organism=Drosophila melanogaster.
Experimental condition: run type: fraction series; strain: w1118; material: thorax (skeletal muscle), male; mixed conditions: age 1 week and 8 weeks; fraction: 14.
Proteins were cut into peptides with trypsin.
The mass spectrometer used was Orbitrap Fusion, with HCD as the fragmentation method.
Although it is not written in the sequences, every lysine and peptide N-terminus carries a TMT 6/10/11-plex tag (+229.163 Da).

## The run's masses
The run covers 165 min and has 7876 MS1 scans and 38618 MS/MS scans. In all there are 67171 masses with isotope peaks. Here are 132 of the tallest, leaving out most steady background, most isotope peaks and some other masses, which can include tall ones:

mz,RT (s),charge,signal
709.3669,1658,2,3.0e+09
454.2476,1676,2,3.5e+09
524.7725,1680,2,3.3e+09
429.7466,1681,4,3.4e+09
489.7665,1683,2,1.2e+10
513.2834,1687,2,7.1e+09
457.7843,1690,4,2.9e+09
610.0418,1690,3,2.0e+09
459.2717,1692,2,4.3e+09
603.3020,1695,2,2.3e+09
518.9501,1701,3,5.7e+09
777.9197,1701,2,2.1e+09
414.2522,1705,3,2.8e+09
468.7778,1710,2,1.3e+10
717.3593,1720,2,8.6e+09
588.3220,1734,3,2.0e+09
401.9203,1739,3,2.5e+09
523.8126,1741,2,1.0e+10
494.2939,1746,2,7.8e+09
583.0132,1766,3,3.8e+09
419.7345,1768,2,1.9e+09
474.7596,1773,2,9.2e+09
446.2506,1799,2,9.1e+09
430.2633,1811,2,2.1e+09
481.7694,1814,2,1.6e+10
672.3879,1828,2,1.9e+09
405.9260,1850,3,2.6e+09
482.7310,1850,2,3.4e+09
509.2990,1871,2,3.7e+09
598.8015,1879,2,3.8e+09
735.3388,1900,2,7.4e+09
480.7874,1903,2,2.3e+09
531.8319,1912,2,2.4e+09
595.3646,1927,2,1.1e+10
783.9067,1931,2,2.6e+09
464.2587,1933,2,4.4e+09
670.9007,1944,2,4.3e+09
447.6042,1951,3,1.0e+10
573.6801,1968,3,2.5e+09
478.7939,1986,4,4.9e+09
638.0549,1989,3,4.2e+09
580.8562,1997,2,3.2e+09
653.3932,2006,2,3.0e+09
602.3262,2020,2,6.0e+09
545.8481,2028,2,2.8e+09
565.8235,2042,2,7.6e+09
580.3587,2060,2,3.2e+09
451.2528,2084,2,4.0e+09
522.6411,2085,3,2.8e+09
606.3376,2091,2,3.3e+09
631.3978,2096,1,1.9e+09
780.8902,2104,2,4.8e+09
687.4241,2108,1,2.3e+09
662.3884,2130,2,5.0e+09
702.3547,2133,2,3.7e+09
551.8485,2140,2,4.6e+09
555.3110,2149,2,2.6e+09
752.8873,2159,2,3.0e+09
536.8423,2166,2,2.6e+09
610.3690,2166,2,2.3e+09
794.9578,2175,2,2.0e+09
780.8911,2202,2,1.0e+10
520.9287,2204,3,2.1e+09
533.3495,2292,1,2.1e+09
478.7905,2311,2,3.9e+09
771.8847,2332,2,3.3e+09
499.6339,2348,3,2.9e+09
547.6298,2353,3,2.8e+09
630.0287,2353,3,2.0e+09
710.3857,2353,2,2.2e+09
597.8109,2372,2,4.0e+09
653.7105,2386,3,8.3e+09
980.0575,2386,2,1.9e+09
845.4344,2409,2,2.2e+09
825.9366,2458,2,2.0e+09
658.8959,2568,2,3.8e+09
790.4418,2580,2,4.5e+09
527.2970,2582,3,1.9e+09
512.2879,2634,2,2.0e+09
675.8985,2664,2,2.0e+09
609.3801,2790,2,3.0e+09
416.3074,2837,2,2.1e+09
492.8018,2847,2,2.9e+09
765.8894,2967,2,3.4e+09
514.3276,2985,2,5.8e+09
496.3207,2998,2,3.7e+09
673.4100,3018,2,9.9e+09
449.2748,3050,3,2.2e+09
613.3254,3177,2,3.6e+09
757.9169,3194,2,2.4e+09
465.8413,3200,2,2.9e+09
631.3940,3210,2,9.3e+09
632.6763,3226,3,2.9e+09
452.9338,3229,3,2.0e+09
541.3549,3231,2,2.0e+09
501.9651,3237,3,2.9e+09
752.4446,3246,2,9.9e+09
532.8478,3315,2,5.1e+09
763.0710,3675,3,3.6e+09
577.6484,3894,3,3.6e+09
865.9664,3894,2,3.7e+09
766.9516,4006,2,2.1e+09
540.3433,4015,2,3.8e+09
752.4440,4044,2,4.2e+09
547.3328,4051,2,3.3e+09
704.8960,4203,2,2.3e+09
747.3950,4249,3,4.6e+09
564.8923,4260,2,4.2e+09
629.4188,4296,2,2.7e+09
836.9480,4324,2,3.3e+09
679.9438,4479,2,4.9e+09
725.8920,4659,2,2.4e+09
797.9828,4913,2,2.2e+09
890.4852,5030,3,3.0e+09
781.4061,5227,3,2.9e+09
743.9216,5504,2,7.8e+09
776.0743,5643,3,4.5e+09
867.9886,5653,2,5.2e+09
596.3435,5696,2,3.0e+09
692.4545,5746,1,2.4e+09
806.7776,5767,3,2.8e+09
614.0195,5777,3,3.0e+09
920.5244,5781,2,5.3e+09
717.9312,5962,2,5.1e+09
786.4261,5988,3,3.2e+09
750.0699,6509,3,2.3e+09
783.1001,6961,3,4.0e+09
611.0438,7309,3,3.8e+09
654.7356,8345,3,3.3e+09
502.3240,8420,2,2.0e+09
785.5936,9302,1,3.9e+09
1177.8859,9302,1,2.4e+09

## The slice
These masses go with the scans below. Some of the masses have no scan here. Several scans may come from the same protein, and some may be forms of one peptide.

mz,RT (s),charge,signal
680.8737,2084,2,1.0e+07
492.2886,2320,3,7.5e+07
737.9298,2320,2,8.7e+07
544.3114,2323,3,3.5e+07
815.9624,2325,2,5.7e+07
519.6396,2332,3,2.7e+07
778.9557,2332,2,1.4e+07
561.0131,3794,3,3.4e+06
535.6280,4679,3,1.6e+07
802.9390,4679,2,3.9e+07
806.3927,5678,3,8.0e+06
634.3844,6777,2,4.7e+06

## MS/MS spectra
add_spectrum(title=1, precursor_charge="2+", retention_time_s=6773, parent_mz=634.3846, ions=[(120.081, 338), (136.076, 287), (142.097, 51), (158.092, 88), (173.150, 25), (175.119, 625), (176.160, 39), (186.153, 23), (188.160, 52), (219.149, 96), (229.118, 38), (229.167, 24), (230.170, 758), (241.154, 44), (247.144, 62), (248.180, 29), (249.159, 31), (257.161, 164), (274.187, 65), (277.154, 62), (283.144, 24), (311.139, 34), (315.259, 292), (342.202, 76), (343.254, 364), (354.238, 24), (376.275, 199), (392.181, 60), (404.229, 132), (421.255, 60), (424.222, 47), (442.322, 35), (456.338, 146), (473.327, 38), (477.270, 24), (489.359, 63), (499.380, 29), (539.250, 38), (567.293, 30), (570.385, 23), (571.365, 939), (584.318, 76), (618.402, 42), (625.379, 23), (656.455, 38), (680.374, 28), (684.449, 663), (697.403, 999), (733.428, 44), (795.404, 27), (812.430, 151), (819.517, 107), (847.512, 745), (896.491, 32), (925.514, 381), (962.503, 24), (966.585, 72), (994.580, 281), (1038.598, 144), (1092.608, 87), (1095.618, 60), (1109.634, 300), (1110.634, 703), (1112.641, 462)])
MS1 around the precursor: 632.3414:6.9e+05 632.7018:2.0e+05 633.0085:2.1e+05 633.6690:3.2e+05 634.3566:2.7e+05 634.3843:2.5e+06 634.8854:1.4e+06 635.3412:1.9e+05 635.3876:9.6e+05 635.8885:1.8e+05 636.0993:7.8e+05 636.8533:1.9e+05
Leading candidate: IIDLYFVR (confidence 99%)
Ion assignments: immonium F (120.081), immonium Y (136.076), y1-NH3 (158.092), y1 (175.119), int(FV-CO) (219.149), int(ID) (229.118), cleaved tag (230.170), int(FV) (247.144), int(LY-CO) (249.159), y2-NH3 (257.161), y2 (274.187), int(LY) (277.154), int(YF-CO) (283.144), int(YF) (311.139), a1 (315.259), int(IDL) (342.202), b1 (343.254), int(DLY) (392.181), y3-NH3 (404.229), y3 (421.255), int(LYF) (424.222), b2 (456.338), int(DLYF) (539.250), y4-NH3 (567.293), b3 (571.365), y4 (584.318), p-H2O(2+) (625.379), a4 (656.455), y5-NH3 (680.374), b4 (684.449), y5 (697.403), y6-NH3 (795.404), y6 (812.430), a5 (819.517), b5 (847.512), y7 (925.514), a6 (966.585), b6 (994.580)

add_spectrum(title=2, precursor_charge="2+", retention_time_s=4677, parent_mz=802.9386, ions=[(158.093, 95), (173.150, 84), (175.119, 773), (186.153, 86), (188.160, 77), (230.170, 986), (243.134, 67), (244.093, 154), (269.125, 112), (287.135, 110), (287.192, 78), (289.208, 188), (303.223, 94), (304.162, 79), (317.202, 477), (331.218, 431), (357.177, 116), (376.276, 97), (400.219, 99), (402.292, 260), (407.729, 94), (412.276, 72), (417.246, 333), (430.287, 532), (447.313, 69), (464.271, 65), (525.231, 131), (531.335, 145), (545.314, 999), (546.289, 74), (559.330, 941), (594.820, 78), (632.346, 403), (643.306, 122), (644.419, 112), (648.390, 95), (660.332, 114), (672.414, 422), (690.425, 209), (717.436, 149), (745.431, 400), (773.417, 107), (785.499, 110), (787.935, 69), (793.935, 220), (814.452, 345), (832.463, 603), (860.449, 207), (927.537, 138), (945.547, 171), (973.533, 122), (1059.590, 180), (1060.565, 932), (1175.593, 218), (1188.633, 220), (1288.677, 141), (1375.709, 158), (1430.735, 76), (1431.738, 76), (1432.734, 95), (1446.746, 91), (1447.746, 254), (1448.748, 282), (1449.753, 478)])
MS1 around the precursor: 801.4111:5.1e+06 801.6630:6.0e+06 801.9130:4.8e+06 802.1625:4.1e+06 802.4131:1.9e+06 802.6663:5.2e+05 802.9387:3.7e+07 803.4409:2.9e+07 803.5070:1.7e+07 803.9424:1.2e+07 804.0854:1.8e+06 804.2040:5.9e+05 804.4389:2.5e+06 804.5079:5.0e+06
Leading candidate: SLDSLSINELER (confidence 99%)
Ion assignments: y1-NH3 (158.093), y1 (175.119), cleaved tag (230.170), int(EL) (243.134), int(NE) (244.093), y2-NH3 (287.135), a1 (289.208), y2 (304.162), b1 (317.202), int(INE) (357.177), y3-NH3 (400.219), a2 (402.292), b2-H2O (412.276), y3 (417.246), b2 (430.287), b3 (545.314), y4 (546.289), b4 (632.346), y5-NH3 (643.306), y5 (660.332), a5 (717.436), b5 (745.431), y6 (773.417), p-H2O(2+) (793.935), b6-H2O (814.452), b6 (832.463), y7 (860.449), b7-H2O (927.537), b7 (945.547), y8 (973.533), b8 (1059.590), y9 (1060.565), y10 (1175.593), b9 (1188.633), y11 (1288.677)

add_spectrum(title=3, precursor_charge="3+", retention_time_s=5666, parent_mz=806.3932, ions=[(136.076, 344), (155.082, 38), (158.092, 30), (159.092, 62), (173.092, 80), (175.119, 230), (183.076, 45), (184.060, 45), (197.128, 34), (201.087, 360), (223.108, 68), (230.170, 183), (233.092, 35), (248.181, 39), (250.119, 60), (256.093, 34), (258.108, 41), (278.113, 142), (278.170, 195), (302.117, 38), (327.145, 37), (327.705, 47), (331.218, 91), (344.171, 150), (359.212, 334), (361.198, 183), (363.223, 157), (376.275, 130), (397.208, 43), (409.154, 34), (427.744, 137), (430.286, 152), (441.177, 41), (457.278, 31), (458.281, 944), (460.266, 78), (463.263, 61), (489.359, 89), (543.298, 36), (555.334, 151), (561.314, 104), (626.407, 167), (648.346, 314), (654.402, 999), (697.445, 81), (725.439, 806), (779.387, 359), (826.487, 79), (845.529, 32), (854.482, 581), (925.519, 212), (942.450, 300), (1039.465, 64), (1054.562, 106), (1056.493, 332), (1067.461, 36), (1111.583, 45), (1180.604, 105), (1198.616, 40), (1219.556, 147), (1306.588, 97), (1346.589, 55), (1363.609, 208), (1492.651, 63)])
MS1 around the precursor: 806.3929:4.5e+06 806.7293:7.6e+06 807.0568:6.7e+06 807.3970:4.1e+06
Leading candidate: EVPVAEAEGSYNYMSTVWR (confidence 99%)
Ion assignments: immonium Y (136.076), y1-NH3 (158.092), immonium W (159.092), int(AE-CO) (173.092), y1 (175.119), int(AE-H2O) (183.076), int(VP) (197.128), int(AE) (201.087), cleaved tag (230.170), int(YN-CO) (250.119), int(AEG) (258.108), int(YN) (278.113), a1 (331.218), y2-NH3 (344.171), b1 (359.212), y2 (361.198), int(PVAE) (397.208), int(NYM) (409.154), a2 (430.286), int(YNY) (441.177), b2 (458.281), y3 (460.266), y4-H2O (543.298), b3 (555.334), y4 (561.314), a4 (626.407), y5 (648.346), b4 (654.402), a5 (697.445), b5 (725.439), y6 (779.387), a6 (826.487), b6 (854.482), b7 (925.519), y7 (942.450), y8-NH3 (1039.465), b8 (1054.562), y8 (1056.493), b9 (1111.583), b10-H2O (1180.604), b10 (1198.616), y9 (1219.556), y10 (1306.588), y11-NH3 (1346.589), y11 (1363.609), y12 (1492.651)

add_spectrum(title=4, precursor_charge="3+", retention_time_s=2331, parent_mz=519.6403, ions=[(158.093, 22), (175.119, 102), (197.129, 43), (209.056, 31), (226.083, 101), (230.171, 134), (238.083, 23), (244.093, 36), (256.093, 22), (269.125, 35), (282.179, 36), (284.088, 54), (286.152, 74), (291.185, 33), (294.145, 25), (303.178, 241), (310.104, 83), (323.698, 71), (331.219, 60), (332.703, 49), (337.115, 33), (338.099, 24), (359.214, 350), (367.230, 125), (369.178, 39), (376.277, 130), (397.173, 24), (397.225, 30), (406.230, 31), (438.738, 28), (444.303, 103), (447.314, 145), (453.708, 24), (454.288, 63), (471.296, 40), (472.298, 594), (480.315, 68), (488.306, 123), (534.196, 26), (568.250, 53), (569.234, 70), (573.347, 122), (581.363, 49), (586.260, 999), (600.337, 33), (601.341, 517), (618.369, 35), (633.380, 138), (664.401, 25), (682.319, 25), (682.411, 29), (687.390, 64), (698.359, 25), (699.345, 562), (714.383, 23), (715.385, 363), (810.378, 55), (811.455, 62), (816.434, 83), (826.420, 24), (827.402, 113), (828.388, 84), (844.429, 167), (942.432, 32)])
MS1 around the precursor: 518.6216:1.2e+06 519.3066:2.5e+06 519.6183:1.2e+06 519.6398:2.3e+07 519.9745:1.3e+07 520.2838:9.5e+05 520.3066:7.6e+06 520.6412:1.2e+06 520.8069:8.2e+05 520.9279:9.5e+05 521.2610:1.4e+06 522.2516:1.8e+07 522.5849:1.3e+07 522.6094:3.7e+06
Leading candidate: HLTTEIDAAK (confidence 90%)
Ion assignments: cleaved tag (230.171), b3-H2O(2+) (282.179), b3(2+) (291.185), b4-H2O(2+) (332.703), b1 (367.230), y1 (376.277), b5-H2O(2+) (397.225), b5(2+) (406.230), y2 (447.314), b2 (480.315), b3 (581.363), y4 (633.380), b4-H2O (664.401), b4 (682.411), b5 (811.455)

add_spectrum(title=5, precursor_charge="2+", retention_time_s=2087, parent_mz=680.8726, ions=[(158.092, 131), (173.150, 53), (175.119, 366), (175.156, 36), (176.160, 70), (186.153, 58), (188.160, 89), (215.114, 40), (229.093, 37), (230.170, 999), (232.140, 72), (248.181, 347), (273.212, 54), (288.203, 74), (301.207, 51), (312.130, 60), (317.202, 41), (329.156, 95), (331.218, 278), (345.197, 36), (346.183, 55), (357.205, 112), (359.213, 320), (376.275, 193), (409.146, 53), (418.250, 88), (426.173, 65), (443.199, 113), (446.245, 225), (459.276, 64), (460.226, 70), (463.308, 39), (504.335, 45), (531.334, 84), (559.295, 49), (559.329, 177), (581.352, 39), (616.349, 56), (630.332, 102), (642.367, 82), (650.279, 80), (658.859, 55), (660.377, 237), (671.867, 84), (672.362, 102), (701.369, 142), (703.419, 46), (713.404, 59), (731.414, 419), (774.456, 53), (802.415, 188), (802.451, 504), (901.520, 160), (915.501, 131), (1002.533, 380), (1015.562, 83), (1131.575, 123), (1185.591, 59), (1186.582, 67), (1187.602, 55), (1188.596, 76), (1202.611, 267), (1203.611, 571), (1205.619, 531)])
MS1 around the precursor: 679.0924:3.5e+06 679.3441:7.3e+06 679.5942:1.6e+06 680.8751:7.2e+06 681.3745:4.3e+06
Leading candidate: ESLTAAVNNGR (confidence 99%)
Ion assignments: y1-NH3 (158.092), y1 (175.119), y2-NH3 (215.114), int(NN) (229.093), cleaved tag (230.170), y2 (232.140), y3-NH3 (329.156), a1 (331.218), y3 (346.183), b1 (359.213), a2 (418.250), y4-NH3 (443.199), b2 (446.245), y4 (460.226), a3 (531.334), y5 (559.295), b3 (559.329), y6 (630.332), b4-H2O (642.367), b4 (660.377), p-H2O(2+) (671.867), p-NH3(2+) (672.362), y7 (701.369), a5 (703.419), b5-H2O (713.404), b5 (731.414), a6 (774.456), y8 (802.415), b6 (802.451), b7 (901.520), y9 (915.501), y10 (1002.533), b8 (1015.562)

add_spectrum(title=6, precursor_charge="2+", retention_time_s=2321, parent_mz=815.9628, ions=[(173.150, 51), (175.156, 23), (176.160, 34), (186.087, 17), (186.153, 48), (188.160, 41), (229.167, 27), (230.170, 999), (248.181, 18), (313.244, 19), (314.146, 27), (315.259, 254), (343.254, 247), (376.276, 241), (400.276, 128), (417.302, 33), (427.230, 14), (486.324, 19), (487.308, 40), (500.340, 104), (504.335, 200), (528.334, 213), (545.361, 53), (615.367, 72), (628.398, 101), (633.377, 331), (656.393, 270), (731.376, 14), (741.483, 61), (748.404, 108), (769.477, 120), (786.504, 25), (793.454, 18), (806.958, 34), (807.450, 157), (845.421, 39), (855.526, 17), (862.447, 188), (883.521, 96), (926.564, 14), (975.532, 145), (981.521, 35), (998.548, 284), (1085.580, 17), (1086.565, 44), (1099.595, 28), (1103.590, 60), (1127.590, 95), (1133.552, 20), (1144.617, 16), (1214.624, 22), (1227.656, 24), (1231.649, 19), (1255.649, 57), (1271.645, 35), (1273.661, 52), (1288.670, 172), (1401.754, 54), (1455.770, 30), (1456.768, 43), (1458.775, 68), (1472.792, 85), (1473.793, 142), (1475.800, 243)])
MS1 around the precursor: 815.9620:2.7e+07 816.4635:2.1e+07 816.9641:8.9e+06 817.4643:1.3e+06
Leading candidate: IGQQLNDEQK (confidence 99%)
Ion assignments: int(GQ) (186.087), cleaved tag (230.170), int(GQQ) (314.146), a1 (315.259), b1 (343.254), y1 (376.276), b2 (400.276), int(GQQL) (427.230), y2-H2O (486.324), y2-NH3 (487.308), a3 (500.340), y2 (504.335), b3 (528.334), y3-H2O (615.367), a4 (628.398), y3 (633.377), b4 (656.393), y4-NH3 (731.376), a5 (741.483), y4 (748.404), b5 (769.477), p-H2O(2+) (806.958), p-NH3(2+) (807.450), y5-NH3 (845.421), a6 (855.526), y5 (862.447), b6 (883.521), y6 (975.532), b7-NH3 (981.521), b7 (998.548), y7-H2O (1085.580), y7-NH3 (1086.565), a8 (1099.595), y7 (1103.590), b8 (1127.590), y8-NH3 (1214.624), a9 (1227.656), y8 (1231.649), b9 (1255.649), y9-NH3 (1271.645), y9 (1288.670)

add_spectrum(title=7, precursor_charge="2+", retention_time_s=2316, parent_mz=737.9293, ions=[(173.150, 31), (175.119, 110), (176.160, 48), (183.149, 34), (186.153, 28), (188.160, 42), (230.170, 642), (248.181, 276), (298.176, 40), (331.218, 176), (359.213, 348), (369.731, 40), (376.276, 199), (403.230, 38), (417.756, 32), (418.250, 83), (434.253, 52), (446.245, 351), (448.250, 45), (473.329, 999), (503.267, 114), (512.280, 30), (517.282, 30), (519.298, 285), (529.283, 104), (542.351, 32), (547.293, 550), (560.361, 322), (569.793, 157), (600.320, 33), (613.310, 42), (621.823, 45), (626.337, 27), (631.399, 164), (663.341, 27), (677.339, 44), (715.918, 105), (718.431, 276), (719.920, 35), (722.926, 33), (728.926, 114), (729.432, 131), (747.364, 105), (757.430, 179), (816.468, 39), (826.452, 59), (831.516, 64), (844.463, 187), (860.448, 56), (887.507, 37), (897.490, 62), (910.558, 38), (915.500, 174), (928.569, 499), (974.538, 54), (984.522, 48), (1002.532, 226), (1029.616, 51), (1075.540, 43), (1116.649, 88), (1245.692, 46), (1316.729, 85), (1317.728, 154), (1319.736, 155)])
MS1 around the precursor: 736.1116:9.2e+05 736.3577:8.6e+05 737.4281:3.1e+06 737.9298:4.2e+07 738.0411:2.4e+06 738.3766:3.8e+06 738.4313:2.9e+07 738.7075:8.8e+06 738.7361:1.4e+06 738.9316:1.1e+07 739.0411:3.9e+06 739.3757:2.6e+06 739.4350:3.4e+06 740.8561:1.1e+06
Leading candidate: ESTPLSASPK (confidence 99%)
Ion assignments: cleaved tag (230.170), int(PLS) (298.176), a1 (331.218), b1 (359.213), y1 (376.276), a2 (418.250), b2 (446.245), y2 (473.329), a3 (519.298), b3-H2O (529.283), y3-H2O (542.351), b3 (547.293), y3 (560.361), b4-H2O (626.337), y4 (631.399), y5 (718.431), p-H2O(2+) (728.926), a5 (729.432), b5 (757.430), a6 (816.468), b6-H2O (826.452), y6 (831.516), b6 (844.463), a7 (887.507), b7-H2O (897.490), y7-H2O (910.558), b7 (915.500), y7 (928.569), a8 (974.538), b8-H2O (984.522), b8 (1002.532), y8 (1029.616), y9 (1116.649)

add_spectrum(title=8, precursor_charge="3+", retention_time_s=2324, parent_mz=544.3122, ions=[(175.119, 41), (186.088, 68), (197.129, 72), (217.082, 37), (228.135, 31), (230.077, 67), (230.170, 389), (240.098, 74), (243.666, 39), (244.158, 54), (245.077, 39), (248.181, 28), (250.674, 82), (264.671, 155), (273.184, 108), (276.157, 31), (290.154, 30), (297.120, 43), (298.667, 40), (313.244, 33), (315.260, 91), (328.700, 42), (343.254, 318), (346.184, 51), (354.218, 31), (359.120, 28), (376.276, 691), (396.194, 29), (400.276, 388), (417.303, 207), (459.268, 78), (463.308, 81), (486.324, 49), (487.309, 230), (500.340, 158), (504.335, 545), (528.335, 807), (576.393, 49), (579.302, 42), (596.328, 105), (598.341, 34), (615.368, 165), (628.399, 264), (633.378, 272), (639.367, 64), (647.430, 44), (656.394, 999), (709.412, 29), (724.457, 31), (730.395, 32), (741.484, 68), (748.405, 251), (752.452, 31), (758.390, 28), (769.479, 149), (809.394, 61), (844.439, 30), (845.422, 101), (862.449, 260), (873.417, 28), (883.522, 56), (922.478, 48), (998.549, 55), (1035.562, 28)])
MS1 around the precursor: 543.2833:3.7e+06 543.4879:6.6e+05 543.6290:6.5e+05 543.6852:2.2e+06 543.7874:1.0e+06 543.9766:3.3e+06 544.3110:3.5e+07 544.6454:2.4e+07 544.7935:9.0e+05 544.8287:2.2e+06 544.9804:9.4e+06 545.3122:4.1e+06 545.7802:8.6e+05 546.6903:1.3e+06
Same neutral mass as scan 6, at another charge and at about the same time. The peaks in common include that scan's b5, b6, b7, y1, y2, y3, y4 and y5.
Leading candidate: IGQQLNDEQK (confidence 99%)
Ion assignments: int(GQ) (186.088), int(DE-CO) (217.082), int(LN) (228.135), int(ND) (230.077), cleaved tag (230.170), y2-NH3(2+) (244.158), int(DE) (245.077), a1 (315.260), b1 (343.254), int(NDE) (359.120), y1 (376.276), b2 (400.276), y2-H2O (486.324), y2-NH3 (487.309), a3 (500.340), y2 (504.335), b3 (528.335), y3-H2O (615.368), a4 (628.399), y3 (633.378), b4-NH3 (639.367), b4 (656.394), y4-H2O (730.395), a5 (741.484), y4 (748.405), b5-NH3 (752.452), b5 (769.479), y5-H2O (844.439), y5-NH3 (845.422), y5 (862.449), b6 (883.522), b7 (998.549)

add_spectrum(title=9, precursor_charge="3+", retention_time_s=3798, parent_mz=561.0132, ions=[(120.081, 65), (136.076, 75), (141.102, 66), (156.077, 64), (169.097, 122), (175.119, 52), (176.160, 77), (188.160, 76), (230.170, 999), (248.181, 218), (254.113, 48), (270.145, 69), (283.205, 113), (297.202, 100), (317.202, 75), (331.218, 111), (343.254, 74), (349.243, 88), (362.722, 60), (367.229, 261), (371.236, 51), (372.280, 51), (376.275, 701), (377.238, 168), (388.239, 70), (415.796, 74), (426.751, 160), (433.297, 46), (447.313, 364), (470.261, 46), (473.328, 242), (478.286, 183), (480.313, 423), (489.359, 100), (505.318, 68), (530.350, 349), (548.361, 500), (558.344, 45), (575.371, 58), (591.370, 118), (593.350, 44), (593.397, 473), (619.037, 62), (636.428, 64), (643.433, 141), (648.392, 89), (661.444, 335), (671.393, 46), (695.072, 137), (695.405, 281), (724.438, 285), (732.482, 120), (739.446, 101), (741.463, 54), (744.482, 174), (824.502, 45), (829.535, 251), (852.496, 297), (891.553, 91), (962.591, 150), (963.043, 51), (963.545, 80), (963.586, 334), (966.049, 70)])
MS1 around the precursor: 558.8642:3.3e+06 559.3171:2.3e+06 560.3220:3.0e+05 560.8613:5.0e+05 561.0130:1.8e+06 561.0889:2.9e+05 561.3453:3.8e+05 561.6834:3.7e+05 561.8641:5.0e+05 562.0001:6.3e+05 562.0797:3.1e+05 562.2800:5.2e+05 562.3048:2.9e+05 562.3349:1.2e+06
Leading candidate: HLIMQPALTAK (confidence 99%)
Ion assignments: int(PA-CO) (141.102), int(PA) (169.097), cleaved tag (230.170), b3(2+) (297.202), b4(2+) (362.722), b1 (367.229), y1 (376.275), b5(2+) (426.751), y2 (447.313), b2 (480.313), y3-H2O (530.350), y3 (548.361), b3 (593.397), y4-H2O (643.433), y4 (661.444), b4 (724.438), y5 (732.482), a5 (824.502), y6 (829.535), b5 (852.496)

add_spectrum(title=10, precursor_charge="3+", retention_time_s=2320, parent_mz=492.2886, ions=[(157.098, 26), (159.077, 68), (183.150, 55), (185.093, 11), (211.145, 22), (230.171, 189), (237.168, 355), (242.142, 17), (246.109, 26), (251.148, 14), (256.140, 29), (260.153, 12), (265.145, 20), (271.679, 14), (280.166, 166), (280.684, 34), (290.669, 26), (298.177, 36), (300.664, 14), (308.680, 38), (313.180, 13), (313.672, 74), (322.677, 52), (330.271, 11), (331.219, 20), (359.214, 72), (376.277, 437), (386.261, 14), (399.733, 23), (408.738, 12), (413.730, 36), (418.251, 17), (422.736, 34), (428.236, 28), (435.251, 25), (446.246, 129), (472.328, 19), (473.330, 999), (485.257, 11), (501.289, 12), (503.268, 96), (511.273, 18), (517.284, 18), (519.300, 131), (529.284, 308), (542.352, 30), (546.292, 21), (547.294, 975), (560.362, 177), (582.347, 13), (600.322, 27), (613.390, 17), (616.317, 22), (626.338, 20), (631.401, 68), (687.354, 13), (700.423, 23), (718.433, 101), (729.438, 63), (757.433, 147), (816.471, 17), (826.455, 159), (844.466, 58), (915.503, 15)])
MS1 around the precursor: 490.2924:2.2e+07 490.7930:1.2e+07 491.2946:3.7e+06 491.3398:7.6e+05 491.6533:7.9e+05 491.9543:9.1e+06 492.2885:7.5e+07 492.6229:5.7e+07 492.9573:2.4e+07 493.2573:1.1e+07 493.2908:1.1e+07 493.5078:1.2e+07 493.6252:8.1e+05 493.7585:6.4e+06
The same neutral mass as scan 7, in a different charge state and at about the same time. Recurring here: scan 7's b5, b6, b7, y1, y2, y3, y4 and y5.
Leading candidate: ESTPLSASPK (confidence 99%)
Ion assignments: int(SP-CO) (157.098), int(SA) (159.077), int(PL-CO) (183.150), int(SP) (185.093), int(PL) (211.145), cleaved tag (230.171), y2(2+) (237.168), int(SAS) (246.109), y3-H2O(2+) (271.679), int(PLS-H2O) (280.166), y3(2+) (280.684), int(PLS) (298.177), a1 (331.219), b1 (359.214), y1 (376.277), a2 (418.251), b2-H2O (428.236), b2 (446.246), y2 (473.330), a3 (519.300), b3-H2O (529.284), y3-H2O (542.352), b3 (547.294), y3 (560.362), y4-H2O (613.390), b4-H2O (626.338), y4 (631.401), y5-H2O (700.423), y5 (718.433), a5 (729.438), b5 (757.433), a6 (816.471), b6-H2O (826.455), b6 (844.466), b7 (915.503)

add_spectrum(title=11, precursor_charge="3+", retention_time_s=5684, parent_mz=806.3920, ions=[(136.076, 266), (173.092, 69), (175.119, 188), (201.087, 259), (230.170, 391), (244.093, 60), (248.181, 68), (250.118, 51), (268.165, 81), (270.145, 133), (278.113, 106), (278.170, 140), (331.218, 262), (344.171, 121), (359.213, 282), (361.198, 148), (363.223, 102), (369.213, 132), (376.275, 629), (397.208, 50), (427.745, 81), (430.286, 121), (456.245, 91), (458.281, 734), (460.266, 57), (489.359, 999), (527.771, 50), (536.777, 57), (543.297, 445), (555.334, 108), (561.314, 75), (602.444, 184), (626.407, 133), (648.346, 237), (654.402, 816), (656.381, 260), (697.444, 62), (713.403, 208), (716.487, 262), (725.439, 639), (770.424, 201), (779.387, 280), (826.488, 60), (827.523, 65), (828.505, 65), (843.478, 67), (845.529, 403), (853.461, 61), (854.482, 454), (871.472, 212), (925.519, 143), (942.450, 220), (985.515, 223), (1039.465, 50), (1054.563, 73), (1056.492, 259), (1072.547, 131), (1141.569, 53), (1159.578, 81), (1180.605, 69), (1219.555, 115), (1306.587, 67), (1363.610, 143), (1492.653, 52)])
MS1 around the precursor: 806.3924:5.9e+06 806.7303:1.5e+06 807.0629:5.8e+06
Same precursor as scan 3 and at about the same time. Recurring here: that scan's y5, y6, y7, y8, y9, y10, y11 and y12.
Leading candidate: EVPVAEAEGSYNYMSTVWR (confidence 99%)
Ion assignments: immonium Y (136.076), int(AE-CO) (173.092), y1 (175.119), int(AE) (201.087), cleaved tag (230.170), int(YN-CO) (250.118), int(PVA) (268.165), int(YN) (278.113), a1 (331.218), y2-NH3 (344.171), b1 (359.213), y2 (361.198), int(PVAE) (397.208), a2 (430.286), b2 (458.281), y3 (460.266), b3 (555.334), y4 (561.314), a4 (626.407), y5 (648.346), b4 (654.402), a5 (697.444), b5 (725.439), y6 (779.387), a6 (826.488), b6 (854.482), b7 (925.519), y7 (942.450), y8-NH3 (1039.465), b8 (1054.563), y8 (1056.492), b10-H2O (1180.605), y9 (1219.555), y10 (1306.587), y11 (1363.610), y12 (1492.653)

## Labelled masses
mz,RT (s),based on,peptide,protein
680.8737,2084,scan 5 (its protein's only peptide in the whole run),ESLTAAVNNGR,Ggt-1 (rests on one peptide)
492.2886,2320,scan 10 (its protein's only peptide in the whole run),ESTPLSASPK,Cnx99A (rests on one peptide)
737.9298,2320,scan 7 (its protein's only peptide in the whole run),ESTPLSASPK,Cnx99A (rests on one peptide)
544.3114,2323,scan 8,IGQQLNDEQK,bsf
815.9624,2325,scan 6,IGQQLNDEQK,bsf
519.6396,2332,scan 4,HLTTEIDAAK,bsf
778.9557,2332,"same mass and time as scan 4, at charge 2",HLTTEIDAAK,bsf
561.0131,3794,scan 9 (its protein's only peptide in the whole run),HLIMQPALTAK,RE28271p (Q7JRH5) (rests on one peptide)
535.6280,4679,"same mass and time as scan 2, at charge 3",SLDSLSINELER,bsf
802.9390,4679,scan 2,SLDSLSINELER,bsf
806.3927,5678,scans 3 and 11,EVPVAEAEGSYNYMSTVWR,bsf
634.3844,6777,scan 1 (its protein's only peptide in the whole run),IIDLYFVR,Trs31 (rests on one peptide)

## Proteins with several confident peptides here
- Scans 2, 3, 4, 6, 8 and 11: 4 peptides of Leucine-rich PPR motif-containing protein, mitochondrial (bsf, Q9VJ86). These scans cover residues 651-662, 776-794, 1159-1168 and 1193-1202 of its 1412 residues.